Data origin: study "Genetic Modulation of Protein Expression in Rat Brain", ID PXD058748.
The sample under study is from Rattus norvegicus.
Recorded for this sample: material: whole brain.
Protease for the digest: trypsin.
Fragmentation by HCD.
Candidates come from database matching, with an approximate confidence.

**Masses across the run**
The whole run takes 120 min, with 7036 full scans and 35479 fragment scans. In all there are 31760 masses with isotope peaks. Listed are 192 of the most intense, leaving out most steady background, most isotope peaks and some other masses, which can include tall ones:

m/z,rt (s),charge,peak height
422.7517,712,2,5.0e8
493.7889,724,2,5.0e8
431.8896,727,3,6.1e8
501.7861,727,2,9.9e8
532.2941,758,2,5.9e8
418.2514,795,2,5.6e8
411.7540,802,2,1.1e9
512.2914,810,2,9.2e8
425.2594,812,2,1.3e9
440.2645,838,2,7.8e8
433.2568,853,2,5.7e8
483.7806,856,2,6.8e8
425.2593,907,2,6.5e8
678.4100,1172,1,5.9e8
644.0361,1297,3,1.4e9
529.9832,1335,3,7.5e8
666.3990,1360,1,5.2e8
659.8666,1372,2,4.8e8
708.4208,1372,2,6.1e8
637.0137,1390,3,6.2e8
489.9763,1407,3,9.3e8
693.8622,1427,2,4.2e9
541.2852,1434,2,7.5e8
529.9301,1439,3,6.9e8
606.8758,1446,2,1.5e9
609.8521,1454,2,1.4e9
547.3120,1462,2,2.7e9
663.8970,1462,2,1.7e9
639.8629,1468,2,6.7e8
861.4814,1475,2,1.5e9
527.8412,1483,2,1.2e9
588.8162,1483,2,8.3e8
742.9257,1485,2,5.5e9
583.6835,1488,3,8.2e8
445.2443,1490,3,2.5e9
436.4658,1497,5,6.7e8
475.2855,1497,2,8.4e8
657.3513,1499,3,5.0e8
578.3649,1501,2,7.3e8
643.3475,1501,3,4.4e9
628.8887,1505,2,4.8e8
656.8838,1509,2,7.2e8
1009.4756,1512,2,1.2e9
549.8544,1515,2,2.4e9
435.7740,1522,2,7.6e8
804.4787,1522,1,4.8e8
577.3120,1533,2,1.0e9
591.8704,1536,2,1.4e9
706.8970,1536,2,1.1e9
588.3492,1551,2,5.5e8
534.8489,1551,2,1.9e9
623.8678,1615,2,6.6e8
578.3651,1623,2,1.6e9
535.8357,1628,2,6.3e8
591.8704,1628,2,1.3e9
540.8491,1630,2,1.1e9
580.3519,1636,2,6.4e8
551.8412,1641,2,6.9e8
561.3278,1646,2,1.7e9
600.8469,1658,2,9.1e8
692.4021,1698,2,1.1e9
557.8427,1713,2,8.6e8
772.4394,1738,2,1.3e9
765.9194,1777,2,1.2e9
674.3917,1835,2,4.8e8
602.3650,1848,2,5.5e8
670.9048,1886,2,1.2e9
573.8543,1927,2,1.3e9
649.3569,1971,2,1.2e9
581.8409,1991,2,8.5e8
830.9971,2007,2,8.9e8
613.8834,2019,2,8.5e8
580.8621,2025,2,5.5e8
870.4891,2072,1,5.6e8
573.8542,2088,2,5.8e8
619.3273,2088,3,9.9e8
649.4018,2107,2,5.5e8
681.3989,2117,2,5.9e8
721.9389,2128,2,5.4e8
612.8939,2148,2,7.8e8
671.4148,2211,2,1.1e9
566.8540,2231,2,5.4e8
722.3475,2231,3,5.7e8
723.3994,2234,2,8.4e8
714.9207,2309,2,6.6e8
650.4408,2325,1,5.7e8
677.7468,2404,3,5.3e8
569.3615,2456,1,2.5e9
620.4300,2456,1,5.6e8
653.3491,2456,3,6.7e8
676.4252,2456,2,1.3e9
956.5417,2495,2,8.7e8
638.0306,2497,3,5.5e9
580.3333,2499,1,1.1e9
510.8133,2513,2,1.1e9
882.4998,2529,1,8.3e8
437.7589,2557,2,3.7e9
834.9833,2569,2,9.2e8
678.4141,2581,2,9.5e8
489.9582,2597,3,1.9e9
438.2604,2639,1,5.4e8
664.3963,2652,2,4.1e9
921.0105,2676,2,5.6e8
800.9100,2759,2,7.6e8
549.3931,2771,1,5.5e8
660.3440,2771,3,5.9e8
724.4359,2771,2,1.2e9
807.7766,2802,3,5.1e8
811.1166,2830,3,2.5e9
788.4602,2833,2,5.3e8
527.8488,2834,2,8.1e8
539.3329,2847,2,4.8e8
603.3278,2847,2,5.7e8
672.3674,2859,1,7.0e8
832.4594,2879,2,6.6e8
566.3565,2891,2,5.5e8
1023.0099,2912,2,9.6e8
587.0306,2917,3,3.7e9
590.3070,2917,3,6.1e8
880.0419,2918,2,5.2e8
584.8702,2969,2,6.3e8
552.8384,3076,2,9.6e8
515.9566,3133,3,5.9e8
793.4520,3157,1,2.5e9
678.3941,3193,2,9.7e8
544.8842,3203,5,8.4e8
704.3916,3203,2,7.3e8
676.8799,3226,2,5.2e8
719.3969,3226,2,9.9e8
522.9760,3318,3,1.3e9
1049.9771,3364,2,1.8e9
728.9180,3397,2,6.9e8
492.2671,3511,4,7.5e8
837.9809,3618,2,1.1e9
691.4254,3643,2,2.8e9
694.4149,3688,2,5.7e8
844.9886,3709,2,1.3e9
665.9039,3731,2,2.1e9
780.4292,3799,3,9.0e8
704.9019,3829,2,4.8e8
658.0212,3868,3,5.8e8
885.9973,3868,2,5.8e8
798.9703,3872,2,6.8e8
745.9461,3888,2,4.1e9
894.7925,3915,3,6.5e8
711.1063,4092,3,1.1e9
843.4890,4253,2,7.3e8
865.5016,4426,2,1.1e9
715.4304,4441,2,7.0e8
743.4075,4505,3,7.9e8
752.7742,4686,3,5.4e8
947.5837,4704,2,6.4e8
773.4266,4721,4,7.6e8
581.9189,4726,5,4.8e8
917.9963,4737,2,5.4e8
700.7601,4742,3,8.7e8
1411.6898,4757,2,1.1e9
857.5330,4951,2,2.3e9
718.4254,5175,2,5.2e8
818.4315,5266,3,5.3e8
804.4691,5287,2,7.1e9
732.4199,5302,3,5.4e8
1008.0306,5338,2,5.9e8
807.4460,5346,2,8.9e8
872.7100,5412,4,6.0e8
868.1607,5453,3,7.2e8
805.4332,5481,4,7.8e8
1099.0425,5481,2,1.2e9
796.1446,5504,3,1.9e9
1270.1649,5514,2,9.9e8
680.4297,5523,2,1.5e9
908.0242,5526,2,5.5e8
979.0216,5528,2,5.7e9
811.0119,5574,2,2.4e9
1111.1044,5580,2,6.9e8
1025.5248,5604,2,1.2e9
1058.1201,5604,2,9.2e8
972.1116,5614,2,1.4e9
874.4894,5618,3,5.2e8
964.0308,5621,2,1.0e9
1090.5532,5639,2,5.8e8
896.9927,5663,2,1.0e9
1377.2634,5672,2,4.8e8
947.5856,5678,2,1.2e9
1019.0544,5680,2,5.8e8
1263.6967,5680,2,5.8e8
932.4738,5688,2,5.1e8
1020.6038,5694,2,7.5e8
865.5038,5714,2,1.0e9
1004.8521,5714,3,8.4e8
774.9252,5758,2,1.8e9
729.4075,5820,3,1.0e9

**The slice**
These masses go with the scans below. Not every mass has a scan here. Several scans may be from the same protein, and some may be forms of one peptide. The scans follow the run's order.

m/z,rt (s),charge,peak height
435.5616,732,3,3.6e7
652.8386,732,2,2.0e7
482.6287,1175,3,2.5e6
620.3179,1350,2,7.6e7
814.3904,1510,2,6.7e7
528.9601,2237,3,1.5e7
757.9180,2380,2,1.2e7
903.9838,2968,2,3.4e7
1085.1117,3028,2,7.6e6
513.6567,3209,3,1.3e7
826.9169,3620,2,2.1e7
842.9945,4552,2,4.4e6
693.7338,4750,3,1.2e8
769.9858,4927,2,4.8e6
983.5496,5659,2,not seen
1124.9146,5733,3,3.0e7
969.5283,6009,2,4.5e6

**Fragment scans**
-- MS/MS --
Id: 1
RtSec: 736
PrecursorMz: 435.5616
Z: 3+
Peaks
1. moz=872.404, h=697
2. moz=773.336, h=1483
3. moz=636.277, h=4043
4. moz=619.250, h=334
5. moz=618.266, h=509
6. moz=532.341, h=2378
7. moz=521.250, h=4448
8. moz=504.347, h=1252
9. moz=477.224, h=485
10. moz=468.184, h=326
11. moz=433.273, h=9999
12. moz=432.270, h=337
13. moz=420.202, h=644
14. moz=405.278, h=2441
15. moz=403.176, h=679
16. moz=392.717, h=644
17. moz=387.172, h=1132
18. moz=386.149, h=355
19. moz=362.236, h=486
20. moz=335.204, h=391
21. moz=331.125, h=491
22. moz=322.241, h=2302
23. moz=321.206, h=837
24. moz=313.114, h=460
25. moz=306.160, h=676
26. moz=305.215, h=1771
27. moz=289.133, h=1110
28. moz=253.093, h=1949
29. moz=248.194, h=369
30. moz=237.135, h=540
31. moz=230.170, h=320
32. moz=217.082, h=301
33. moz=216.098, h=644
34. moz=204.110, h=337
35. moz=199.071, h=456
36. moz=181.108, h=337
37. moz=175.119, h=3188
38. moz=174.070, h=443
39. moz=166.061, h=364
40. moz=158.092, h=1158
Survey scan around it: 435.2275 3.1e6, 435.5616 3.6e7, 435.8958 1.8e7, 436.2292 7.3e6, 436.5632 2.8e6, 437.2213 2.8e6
Plausible peptides:
- (+304.21)-QVHDTNMR	0.99
Protein: Synaptic vesicle glycoprotein 2B (Sv2b, Q63564) (or a close relative)
Fragment matches: 158.092 y1-NH3, 175.119 y1, 199.071 internal-DT-H2O, 216.098 internal-TN, 217.082 internal-DT, 237.135 internal-VH, 253.093 internal-HD, 289.133 y2-NH3, 305.215 cleaved tag, 306.160 y2, 313.114 internal-DTN-H2O, 331.125 internal-DTN, 335.204 b3++, 387.172 y6++, 392.717 b4++, 403.176 y3-NH3, 405.278 a1, 420.202 y3, 433.273 b1, 468.184 internal-HDTN, 504.347 a2, 521.250 y4, 532.341 b2, 618.266 y5-H2O, 619.250 y5-NH3, 636.277 y5, 773.336 y6, 872.404 y7

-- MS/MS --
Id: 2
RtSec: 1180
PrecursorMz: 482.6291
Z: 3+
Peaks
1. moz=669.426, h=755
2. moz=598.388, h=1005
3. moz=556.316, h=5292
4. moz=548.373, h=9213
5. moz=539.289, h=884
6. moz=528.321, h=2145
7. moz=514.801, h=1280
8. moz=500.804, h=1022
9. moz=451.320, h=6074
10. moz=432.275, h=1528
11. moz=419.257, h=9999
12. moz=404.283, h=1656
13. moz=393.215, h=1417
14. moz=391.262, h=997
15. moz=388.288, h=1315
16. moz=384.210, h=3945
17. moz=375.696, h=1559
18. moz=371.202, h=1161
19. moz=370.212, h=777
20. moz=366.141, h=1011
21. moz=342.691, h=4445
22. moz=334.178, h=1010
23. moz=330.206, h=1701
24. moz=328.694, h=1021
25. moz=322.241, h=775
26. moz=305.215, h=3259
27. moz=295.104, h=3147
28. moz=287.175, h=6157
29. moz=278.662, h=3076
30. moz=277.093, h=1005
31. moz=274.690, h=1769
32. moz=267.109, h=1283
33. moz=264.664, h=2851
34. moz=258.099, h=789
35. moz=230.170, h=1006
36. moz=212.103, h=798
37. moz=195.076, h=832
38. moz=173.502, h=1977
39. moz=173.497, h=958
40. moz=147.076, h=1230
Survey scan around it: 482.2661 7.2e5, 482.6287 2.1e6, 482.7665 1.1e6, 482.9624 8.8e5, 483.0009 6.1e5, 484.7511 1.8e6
Plausible peptides:
- (+304.21)-NHQTLPK(+304.21)	0.98
Protein: Cationic amino acid transporter 3 (Slc7a3, O08812)
Fragment matches: 274.690 y2++, 278.662 b2++, 305.215 cleaved tag, 334.178 b3-NH3++, 342.691 b3++, 384.210 b4-H2O++, 391.262 a1, 393.215 b4++, 419.257 b1, 451.320 y1, 528.321 a2, 539.289 b2-NH3, 548.373 y2, 556.316 b2

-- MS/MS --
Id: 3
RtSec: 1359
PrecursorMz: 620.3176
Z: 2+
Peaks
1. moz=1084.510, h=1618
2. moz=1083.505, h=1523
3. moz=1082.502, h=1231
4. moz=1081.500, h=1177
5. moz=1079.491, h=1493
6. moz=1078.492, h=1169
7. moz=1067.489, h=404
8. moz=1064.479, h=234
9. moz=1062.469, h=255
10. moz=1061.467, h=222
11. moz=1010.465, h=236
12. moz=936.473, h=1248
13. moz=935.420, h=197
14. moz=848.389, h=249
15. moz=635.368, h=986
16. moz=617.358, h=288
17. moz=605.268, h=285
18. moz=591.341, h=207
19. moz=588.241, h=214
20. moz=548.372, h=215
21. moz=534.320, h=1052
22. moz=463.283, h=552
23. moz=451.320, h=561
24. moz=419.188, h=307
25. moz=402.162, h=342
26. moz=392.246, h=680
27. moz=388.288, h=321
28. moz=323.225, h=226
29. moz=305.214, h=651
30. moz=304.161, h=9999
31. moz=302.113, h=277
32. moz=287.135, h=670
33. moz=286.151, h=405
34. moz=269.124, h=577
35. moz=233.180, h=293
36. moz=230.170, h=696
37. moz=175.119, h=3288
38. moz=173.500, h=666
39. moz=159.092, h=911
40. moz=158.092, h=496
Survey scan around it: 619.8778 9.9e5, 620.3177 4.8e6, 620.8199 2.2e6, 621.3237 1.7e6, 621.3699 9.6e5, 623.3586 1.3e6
Plausible peptides:
- (+304.21)-SAATWDER	0.99
Protein: Spectrin beta chain (Sptbn1, A6JQC5)
Fragment matches: 158.092 y1-NH3, 159.092 imm W, 175.119 y1, 286.151 y2-H2O, 287.135 y2-NH3, 302.113 internal-WD, 304.161 y2, 305.214 cleaved tag, 392.246 b1, 402.162 y3-NH3, 419.188 y3, 463.283 b2, 534.320 b3, 588.241 y4-NH3, 605.268 y4, 617.358 b4-H2O, 635.368 b4, 848.389 y7, 936.473 b6

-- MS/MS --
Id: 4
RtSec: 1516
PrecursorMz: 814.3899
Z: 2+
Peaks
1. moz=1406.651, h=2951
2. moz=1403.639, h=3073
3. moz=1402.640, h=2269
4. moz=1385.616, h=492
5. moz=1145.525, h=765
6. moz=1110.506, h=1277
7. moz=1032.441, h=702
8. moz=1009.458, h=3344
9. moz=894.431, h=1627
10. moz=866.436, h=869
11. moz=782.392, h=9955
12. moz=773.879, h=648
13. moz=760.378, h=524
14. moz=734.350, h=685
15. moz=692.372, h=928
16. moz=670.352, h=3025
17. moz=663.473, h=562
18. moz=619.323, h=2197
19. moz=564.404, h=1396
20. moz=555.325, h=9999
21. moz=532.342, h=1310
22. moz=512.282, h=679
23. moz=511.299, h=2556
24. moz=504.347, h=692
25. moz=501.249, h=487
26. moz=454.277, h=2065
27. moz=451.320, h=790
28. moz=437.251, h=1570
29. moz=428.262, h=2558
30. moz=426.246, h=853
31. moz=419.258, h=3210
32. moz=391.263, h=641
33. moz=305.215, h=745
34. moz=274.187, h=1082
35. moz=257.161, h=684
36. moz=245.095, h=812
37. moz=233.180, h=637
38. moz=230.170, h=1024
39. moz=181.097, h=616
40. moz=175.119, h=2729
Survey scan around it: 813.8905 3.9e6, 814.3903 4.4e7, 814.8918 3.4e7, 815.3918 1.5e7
Plausible peptides:
- (+304.21)-NLC(+57.02)SDDTPM(+15.99)VR	0.99
Protein: Protein phosphatase 2 scaffold subunit A alpha (Ppp2r1a, A0ABK0M661)
Fragment matches: 175.119 y1, 257.161 y2-NH3, 274.187 y2, 305.215 cleaved tag, 391.263 a1, 419.258 b1, 454.277 y4-CH4SO, 501.249 y4-NH3, 504.347 a2, 532.342 b2, 555.325 y5-CH4SO, 619.323 y5, 670.352 y6-CH4SO, 692.372 b3, 734.350 y6, 782.392 parent-CH4SO++, 866.436 a5, 894.431 b5, 1009.458 b6, 1032.441 y9-CH4SO, 1110.506 b7, 1145.525 y10-CH4SO

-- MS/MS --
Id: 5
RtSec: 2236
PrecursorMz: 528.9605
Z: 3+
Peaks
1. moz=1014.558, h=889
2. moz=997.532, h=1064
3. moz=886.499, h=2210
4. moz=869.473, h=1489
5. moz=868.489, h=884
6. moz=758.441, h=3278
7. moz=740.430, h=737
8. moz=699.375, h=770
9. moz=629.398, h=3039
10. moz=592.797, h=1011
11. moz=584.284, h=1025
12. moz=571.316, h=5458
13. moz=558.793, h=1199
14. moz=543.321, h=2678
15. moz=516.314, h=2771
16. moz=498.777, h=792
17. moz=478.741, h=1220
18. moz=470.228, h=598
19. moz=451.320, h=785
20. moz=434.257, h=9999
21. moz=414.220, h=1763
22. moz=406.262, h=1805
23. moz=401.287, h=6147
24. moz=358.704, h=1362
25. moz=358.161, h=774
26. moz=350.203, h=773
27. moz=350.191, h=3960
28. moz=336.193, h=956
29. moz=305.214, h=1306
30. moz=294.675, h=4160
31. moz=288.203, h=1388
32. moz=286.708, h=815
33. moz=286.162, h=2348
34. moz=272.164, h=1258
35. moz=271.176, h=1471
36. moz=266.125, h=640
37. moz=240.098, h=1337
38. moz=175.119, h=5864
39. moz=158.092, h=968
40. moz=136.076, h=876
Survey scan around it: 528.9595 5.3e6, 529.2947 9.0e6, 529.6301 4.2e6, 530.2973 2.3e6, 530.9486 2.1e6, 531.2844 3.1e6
Plausible peptides:
- (+304.21)-EHQQELDILR	0.99
Protein: Golgin subfamily A member 4 (Golga4, Q5U4E6)
Fragment matches: 158.092 y1-NH3, 175.119 y1, 266.125 internal-HQ, 271.176 y2-NH3, 286.162 b2++, 288.203 y2, 305.214 cleaved tag, 350.191 b3++, 358.161 internal-ELD, 401.287 y3, 406.262 a1, 414.220 b4++, 434.257 b1, 470.228 b5-NH3++, 478.741 b5++, 498.777 y8-H2O++, 516.314 y4, 543.321 a2, 571.316 b2, 584.284 b7-NH3++, 592.797 b7++, 629.398 y5, 699.375 b3, 740.430 y6-H2O, 758.441 y6, 868.489 y7-H2O, 869.473 y7-NH3, 886.499 y7, 997.532 y8-NH3, 1014.558 y8

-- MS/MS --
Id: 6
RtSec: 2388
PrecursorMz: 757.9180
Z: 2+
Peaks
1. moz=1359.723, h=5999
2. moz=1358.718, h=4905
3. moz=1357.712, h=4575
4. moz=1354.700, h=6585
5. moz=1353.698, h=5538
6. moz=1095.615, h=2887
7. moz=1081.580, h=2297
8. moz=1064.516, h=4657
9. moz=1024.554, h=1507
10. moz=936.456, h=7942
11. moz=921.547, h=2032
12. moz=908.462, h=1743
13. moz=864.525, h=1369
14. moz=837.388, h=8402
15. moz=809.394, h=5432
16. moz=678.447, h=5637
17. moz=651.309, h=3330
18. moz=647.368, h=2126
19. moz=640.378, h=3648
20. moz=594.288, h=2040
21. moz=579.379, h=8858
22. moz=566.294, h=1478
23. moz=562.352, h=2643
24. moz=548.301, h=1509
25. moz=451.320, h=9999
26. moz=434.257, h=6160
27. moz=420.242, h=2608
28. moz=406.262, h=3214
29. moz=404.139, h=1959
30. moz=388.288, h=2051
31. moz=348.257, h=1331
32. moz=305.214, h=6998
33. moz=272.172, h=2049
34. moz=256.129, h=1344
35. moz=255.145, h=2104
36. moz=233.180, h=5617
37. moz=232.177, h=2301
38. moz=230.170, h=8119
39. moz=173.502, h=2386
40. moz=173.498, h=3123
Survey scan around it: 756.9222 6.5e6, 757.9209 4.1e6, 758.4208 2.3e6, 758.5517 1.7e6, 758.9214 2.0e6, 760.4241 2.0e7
Plausible peptides:
- (+304.21)-EC(+57.02)GWVQK(+304.21)	0.99
Protein: Spondin-1 (Spon1, P35446)
Fragment matches: 305.214 cleaved tag, 404.139 internal-C(+57.02)GW, 406.262 a1, 434.257 b1, 451.320 y1, 562.352 y2-NH3, 566.294 a2, 579.379 y2, 594.288 b2, 651.309 b3, 678.447 y3, 809.394 a4, 837.388 b4, 864.525 y4, 908.462 a5, 921.547 y5, 936.456 b5, 1064.516 b6, 1081.580 y6

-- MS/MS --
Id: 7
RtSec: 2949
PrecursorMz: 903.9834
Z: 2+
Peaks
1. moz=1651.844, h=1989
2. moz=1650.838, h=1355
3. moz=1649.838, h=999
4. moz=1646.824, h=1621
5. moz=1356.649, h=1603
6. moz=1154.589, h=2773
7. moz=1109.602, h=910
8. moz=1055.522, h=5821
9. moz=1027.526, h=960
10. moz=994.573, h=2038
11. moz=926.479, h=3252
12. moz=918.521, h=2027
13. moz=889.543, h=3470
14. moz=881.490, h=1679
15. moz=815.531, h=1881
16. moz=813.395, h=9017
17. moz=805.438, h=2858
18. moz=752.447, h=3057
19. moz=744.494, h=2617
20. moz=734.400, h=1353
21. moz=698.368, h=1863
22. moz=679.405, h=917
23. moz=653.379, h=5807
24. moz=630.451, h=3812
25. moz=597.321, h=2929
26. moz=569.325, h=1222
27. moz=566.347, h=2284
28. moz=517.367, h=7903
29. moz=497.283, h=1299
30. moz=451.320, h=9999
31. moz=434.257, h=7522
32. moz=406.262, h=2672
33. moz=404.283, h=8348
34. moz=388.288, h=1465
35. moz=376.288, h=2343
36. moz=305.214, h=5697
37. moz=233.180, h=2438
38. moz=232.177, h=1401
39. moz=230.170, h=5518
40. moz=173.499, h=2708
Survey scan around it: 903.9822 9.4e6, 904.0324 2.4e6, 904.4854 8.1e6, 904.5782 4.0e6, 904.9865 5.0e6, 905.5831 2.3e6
Plausible peptides:
- (+304.21)-EYTDLEVSDK(+304.21)	0.99
Protein: Reticulon-4 (Rtn4, Q9JK11)
Fragment matches: 305.214 cleaved tag, 406.262 a1, 434.257 b1, 451.320 y1, 566.347 y2, 569.325 a2, 597.321 b2, 653.379 y3, 698.368 b3, 752.447 y4, 813.395 b4, 881.490 y5, 926.479 b5, 994.573 y6, 1027.526 a6, 1055.522 b6, 1109.602 y7, 1154.589 b7, 1356.649 b9

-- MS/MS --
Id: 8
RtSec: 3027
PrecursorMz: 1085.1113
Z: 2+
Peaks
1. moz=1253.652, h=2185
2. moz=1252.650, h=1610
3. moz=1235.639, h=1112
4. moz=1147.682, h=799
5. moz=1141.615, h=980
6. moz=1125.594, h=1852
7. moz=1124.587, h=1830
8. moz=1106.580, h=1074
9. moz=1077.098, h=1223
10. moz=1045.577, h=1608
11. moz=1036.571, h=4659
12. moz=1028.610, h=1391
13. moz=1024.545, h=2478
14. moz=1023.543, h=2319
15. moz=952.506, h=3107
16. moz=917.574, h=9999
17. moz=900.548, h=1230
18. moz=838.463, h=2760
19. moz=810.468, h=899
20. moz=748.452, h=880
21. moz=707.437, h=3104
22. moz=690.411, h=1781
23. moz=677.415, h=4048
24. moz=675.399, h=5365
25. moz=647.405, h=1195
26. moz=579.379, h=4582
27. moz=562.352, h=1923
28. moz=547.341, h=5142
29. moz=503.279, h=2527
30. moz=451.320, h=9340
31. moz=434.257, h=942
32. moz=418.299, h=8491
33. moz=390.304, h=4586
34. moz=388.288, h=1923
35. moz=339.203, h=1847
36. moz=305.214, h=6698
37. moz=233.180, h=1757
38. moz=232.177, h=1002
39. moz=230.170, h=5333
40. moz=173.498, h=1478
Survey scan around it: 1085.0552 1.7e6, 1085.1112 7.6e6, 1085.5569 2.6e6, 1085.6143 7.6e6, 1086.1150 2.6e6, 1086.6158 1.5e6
Plausible peptides:
- (+304.21)-IEQYNATQPLQQK(+304.21)	0.99
Protein: Ketohexokinase (Khk, Q02974)
Fragment matches: 305.214 cleaved tag, 339.203 internal-QPL, 390.304 a1, 418.299 b1, 451.320 y1, 547.341 b2, 562.352 y2-NH3, 579.379 y2, 647.405 a3, 675.399 b3, 690.411 y3-NH3, 707.437 y3, 810.468 a4, 838.463 b4, 900.548 y5-NH3, 917.574 y5, 952.506 b5, 1023.543 b6, 1024.545 b6 M+1, 1028.610 y6-NH3, 1106.580 b7-H2O, 1124.587 b7, 1125.594 b7 M+1, 1252.650 b8, 1253.652 b8 M+1

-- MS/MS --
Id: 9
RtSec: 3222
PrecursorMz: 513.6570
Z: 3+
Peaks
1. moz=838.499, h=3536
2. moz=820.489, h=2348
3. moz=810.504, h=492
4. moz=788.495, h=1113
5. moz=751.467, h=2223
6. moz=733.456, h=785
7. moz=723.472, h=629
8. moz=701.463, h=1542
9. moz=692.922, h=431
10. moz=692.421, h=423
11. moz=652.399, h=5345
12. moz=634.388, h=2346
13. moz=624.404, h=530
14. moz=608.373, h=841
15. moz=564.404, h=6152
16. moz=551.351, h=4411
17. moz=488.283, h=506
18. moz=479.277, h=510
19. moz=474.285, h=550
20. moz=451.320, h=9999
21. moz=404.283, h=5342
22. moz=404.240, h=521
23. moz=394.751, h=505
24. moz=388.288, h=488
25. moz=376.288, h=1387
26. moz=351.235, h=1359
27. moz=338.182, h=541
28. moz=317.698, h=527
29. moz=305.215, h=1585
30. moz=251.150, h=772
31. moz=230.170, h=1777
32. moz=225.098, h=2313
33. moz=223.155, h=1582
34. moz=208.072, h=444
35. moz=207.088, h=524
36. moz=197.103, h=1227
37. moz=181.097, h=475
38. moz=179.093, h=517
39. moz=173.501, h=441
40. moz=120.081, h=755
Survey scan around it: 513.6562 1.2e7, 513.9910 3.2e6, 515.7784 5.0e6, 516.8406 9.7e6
Plausible peptides:
- (+304.21)-VFTVSHIK(+304.21)	0.99
Protein: Synaptic vesicle glycoprotein 2B (Sv2b, Q63564)
Fragment matches: 120.081 imm F, 197.103 internal-SH-CO, 207.088 internal-SH-H2O, 223.155 internal-HI-CO, 225.098 internal-SH, 251.150 internal-HI, 305.215 cleaved tag, 338.182 internal-SHI, 351.235 y3++, 376.288 a1, 394.751 y4++, 404.283 b1, 451.320 y1, 479.277 b6-H2O++, 488.283 b6++, 551.351 b2, 564.404 y2, 624.404 a3, 634.388 b3-H2O, 652.399 b3, 701.463 y3, 723.472 a4, 733.456 b4-H2O, 751.467 b4, 788.495 y4, 810.504 a5, 820.489 b5-H2O, 838.499 b5

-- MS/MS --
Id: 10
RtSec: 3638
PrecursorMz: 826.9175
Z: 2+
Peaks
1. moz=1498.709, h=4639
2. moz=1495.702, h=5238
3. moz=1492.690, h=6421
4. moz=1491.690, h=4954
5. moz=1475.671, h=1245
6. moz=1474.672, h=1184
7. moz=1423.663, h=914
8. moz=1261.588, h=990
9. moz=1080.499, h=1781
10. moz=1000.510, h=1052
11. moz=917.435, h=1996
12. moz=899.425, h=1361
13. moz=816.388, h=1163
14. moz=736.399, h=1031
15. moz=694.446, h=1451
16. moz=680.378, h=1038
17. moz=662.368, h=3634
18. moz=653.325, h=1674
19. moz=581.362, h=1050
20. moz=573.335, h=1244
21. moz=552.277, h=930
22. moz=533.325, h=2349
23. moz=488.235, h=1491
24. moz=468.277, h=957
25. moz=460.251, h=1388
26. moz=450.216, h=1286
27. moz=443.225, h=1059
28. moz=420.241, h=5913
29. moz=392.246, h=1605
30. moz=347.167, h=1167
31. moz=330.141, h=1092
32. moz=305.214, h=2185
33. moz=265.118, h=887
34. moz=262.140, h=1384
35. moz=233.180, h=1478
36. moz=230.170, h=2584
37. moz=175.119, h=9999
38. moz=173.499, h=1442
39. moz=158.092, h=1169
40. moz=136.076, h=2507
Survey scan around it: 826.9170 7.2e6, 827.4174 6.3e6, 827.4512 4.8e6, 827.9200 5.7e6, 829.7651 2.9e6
Plausible peptides:
- (+304.21)-SC(+57.02)TYTYLLGDR	0.99
Protein: Persulfide dioxygenase ETHE1, mitochondrial (Ethe1, A6J903)
Fragment matches: 136.076 imm Y, 158.092 y1-NH3, 175.119 y1, 305.214 cleaved tag, 330.141 y3-NH3, 347.167 y3, 392.246 b1, 443.225 y4-NH3, 460.251 y4, 552.277 b2, 573.335 y5, 653.325 b3, 736.399 y6, 816.388 b4, 899.425 b5-H2O, 917.435 b5, 1000.510 y8, 1080.499 b6, 1261.588 y10

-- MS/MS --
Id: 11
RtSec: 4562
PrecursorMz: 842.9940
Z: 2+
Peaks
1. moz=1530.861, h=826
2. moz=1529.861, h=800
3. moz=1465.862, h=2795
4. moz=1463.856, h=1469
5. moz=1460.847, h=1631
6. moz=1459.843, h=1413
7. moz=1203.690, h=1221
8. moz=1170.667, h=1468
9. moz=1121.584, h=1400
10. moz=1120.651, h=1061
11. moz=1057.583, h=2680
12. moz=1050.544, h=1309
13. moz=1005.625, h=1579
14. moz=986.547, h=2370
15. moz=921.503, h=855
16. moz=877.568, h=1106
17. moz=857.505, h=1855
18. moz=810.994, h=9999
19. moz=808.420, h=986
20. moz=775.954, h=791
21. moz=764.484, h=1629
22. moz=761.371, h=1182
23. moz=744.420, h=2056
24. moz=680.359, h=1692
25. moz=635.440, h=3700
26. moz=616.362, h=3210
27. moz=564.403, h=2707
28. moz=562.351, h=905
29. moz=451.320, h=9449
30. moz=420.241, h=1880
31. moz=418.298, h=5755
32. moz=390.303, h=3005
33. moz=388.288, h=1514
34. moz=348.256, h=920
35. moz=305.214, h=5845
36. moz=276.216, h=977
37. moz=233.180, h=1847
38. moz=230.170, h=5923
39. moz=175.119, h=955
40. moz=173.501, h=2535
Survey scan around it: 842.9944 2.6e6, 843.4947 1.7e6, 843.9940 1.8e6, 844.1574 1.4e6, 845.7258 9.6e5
Plausible peptides:
- (+304.21)-LM(+15.99)DQLEALK(+304.21)	0.99
Protein: Vacuolar protein sorting-associated protein VTA1 homolog (Vta1, A6JP73)
Fragment matches: 305.214 cleaved tag, 390.303 a1, 418.298 b1, 451.320 y1, 564.403 y2, 616.362 b3-CH4SO, 635.440 y3, 680.359 b3, 744.420 b4-CH4SO, 764.484 y4, 808.420 b4, 810.994 parent-CH4SO++, 857.505 b5-CH4SO, 877.568 y5, 921.503 b5, 986.547 b6-CH4SO, 1005.625 y6, 1050.544 b6, 1057.583 b7-CH4SO, 1120.651 y7, 1121.584 b7, 1170.667 b8-CH4SO, 1203.690 y8-CH4SO

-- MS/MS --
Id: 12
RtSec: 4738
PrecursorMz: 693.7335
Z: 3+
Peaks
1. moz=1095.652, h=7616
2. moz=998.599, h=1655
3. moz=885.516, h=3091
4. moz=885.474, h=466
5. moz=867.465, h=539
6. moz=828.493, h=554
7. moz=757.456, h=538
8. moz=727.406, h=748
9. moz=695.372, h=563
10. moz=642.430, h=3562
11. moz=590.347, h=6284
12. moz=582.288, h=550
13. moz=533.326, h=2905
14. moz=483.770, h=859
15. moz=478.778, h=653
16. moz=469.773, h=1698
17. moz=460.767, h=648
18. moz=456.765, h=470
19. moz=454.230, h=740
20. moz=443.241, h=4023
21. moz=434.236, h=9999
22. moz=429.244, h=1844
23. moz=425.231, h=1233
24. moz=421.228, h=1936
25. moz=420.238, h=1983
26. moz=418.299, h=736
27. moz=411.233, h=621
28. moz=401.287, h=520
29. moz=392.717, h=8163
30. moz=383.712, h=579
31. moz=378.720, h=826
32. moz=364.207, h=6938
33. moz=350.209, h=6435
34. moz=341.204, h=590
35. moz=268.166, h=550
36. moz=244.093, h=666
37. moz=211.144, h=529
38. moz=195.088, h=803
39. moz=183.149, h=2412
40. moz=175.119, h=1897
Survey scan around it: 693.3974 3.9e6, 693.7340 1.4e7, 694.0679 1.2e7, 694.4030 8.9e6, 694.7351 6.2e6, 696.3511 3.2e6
Plausible peptides:
- (+304.21)-LDGHGTVPLGADQILLR	0.99
Protein: Phospholipid-transporting ATPase (Atp8a1, A6JDA0)
Fragment matches: 175.119 y1, 183.149 internal-PL-CO, 195.088 internal-GH, 211.144 internal-PL, 244.093 internal-DQ, 268.166 internal-PLG, 364.207 b4++, 383.712 b5-H2O++, 392.717 b5++, 401.287 y3, 418.299 b1, 434.236 b6-H2O++, 443.241 b6++, 454.230 internal-PLGAD, 483.770 b7-H2O++, 533.326 b2, 582.288 internal-PLGADQ, 590.347 b3, 642.430 y5, 727.406 b4, 757.456 y6, 828.493 y7, 867.465 b6-H2O, 885.474 b6, 885.516 y8, 998.599 y9, 1095.652 y10

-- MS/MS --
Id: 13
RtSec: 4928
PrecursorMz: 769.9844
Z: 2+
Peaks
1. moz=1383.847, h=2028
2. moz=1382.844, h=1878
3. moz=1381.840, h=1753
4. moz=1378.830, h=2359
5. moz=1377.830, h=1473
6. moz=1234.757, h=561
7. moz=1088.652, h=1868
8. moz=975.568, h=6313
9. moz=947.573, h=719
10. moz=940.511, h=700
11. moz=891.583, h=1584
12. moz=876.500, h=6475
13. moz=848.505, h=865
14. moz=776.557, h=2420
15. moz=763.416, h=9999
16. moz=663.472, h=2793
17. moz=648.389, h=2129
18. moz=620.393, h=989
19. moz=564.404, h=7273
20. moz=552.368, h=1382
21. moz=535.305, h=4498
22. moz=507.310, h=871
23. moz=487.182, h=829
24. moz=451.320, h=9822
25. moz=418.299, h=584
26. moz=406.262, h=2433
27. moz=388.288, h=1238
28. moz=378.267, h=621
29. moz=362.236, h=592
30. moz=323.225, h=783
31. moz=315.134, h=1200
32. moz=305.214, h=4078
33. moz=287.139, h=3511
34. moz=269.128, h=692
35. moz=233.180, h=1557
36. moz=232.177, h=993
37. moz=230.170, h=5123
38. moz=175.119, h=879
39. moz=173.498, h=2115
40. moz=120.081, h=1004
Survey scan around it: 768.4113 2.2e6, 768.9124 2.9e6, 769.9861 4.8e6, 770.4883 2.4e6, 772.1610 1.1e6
Plausible peptides:
- (+304.21)-TEIDLVLK(+304.21)	0.99
Protein: Neuronal acetylcholine receptor subunit beta-2 (Chrnb2, P12390)
Fragment matches: 305.214 cleaved tag, 378.267 a1, 406.262 b1, 451.320 y1, 507.310 a2, 535.305 b2, 564.404 y2, 620.393 a3, 648.389 b3, 663.472 y3, 763.416 b4, 776.557 y4, 848.505 a5, 876.500 b5, 891.583 y5, 947.573 a6, 975.568 b6, 1088.652 b7

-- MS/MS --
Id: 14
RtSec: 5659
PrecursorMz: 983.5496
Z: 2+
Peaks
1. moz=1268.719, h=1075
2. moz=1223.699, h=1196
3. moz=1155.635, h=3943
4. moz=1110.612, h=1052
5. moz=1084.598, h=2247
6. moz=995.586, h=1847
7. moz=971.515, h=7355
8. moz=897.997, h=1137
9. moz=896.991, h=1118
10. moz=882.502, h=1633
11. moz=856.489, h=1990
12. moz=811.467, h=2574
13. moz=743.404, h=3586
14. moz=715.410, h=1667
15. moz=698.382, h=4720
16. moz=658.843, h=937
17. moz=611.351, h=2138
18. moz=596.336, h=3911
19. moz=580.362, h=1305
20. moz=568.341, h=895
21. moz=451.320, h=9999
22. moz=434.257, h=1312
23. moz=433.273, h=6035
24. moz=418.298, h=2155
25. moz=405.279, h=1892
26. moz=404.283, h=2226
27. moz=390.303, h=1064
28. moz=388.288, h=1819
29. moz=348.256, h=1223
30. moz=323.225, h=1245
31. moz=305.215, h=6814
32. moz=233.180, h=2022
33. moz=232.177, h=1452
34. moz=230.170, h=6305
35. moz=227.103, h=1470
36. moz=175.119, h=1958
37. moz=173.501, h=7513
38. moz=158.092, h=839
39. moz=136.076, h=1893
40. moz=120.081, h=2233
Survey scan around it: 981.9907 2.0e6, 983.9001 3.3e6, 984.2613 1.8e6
Plausible peptides:
- (+304.21)-QYFLDLALSC(+57.02)K(+304.21)	0.99
Protein: Phospholipid-transporting ATPase (Atp8a1, A6JDA0)
Fragment matches: 120.081 imm F, 136.076 imm Y, 305.215 cleaved tag, 405.279 a1, 433.273 b1, 451.320 y1, 568.341 a2, 596.336 b2, 611.351 y2, 698.382 y3, 715.410 a3, 743.404 b3, 811.467 y4, 856.489 b4, 882.502 y5, 971.515 b5, 995.586 y6, 1084.598 b6, 1110.612 y7, 1155.635 b7, 1223.699 y8, 1268.719 b8

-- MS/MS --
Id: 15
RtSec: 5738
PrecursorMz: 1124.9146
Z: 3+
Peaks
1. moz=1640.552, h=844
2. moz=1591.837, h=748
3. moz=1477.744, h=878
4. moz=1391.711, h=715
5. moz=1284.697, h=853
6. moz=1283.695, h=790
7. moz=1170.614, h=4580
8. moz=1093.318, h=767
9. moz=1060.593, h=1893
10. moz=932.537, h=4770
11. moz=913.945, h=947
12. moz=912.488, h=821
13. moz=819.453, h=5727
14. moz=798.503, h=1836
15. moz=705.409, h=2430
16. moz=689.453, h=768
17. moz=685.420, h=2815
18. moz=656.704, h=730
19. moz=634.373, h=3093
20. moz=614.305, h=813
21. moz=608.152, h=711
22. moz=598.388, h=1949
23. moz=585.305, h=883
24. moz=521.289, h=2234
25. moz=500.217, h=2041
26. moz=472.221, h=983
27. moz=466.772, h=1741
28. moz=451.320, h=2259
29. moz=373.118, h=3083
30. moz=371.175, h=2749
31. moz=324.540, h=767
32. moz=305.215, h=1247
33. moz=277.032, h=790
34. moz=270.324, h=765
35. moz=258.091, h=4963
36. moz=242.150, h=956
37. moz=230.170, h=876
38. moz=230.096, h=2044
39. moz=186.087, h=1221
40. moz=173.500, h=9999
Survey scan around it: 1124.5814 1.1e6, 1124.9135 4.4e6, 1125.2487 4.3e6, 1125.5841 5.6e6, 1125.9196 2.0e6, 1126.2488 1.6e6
Plausible peptides:
- (+304.21)-SEIANIQSGADSLPC(+57.02)LELPC(+57.02)DLSFK(+304.21)	0.99
Protein: Reticulon-4 (Rtn4, Q9JK11)
Fragment matches: 186.087 internal-AN, 230.096 internal-PC(+57.02)-CO, 242.150 internal-IQ, 258.091 internal-PC(+57.02), 305.215 cleaved tag, 371.175 internal-LPC(+57.02), 373.118 internal-PC(+57.02)D, 451.320 y1, 500.217 internal-PC(+57.02)LE, 521.289 b2, 598.388 y2, 634.373 b3, 685.420 y3, 705.409 b4, 798.503 y4, 819.453 b5, 932.537 b6, 1060.593 b7, 1170.614 y7, 1283.695 y8, 1284.697 y8 M+1, 1477.744 b12

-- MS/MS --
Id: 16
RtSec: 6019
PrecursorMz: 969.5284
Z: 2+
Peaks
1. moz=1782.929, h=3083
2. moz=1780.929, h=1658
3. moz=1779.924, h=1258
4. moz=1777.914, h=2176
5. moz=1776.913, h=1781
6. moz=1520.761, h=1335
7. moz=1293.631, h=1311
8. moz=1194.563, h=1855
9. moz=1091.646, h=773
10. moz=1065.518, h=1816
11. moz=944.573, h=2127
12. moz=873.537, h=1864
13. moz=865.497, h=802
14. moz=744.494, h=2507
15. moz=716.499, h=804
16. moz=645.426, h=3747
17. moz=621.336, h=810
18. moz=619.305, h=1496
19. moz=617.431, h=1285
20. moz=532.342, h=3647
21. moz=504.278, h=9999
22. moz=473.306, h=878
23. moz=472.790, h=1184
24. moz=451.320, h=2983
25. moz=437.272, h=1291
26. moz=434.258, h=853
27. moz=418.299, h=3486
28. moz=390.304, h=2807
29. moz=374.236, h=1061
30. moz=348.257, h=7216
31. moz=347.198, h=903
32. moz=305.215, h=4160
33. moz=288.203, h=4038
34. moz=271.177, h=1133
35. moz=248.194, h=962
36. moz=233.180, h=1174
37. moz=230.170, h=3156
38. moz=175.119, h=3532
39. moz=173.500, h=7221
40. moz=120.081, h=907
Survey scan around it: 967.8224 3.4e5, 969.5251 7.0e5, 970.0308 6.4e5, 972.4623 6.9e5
Plausible peptides:
- (+304.21)-LNLVEAFVEDSELR	0.99
Protein: DNA mismatch repair protein Msh2 (Msh2, P54275)
Fragment matches: 120.081 imm F, 175.119 y1, 271.177 y2-NH3, 288.203 y2, 305.215 cleaved tag, 390.304 a1, 418.299 b1, 504.278 y4, 532.342 b2, 617.431 a3, 619.305 y5, 645.426 b3, 716.499 a4, 744.494 b4, 873.537 b5, 944.573 b6, 1065.518 y9, 1091.646 b7, 1194.563 y10, 1293.631 y11, 1520.761 y13

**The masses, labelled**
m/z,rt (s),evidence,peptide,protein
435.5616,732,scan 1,(+304.21)-QVHDTNMR,Sv2b (or a close relative)
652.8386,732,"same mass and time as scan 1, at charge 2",(+304.21)-QVHDTNMR,Sv2b (or a close relative)
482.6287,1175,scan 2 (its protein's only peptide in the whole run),(+304.21)-NHQTLPK(+304.21),Slc7a3 (rests on one peptide)
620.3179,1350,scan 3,(+304.21)-SAATWDER,Sptbn1
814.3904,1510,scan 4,(+304.21)-NLC(+57.02)SDDTPM(+15.99)VR,Ppp2r1a
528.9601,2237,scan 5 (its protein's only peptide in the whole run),(+304.21)-EHQQELDILR,Golga4 (rests on one peptide)
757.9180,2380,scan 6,(+304.21)-EC(+57.02)GWVQK(+304.21),Spon1
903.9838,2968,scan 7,(+304.21)-EYTDLEVSDK(+304.21),Rtn4
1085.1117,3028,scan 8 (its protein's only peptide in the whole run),(+304.21)-IEQYNATQPLQQK(+304.21),Khk (rests on one peptide)
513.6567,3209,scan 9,(+304.21)-VFTVSHIK(+304.21),Sv2b
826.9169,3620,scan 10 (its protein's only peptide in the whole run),(+304.21)-SC(+57.02)TYTYLLGDR,Ethe1 (rests on one peptide)
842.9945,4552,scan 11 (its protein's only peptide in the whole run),(+304.21)-LM(+15.99)DQLEALK(+304.21),Vta1 (rests on one peptide)
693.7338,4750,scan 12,(+304.21)-LDGHGTVPLGADQILLR,Atp8a1
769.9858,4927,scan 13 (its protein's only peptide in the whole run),(+304.21)-TEIDLVLK(+304.21),Chrnb2 (rests on one peptide)
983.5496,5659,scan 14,(+304.21)-QYFLDLALSC(+57.02)K(+304.21),Atp8a1
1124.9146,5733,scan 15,(+304.21)-SEIANIQSGADSLPC(+57.02)LELPC(+57.02)DLSFK(+304.21),Rtn4
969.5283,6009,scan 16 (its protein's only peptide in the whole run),(+304.21)-LNLVEAFVEDSELR,Msh2 (rests on one peptide)

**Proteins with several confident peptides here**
- Scans 1 and 9: 2 peptides of Synaptic vesicle glycoprotein 2B (Sv2b, Q63564). These scans cover residues 319-326 and 334-341 of its 683 residues. 1 of the peptides could also come from a close relative.
- Scans 7 and 15: 2 peptides of Reticulon-4 (Rtn4, Q9JK11). These scans cover residues 861-895 of its 1163 residues.
- Scans 12 and 14: 2 peptides of Phospholipid-transporting ATPase (Atp8a1, A6JDA0). These scans cover residues 237-253 and 744-754 of its 1088 residues.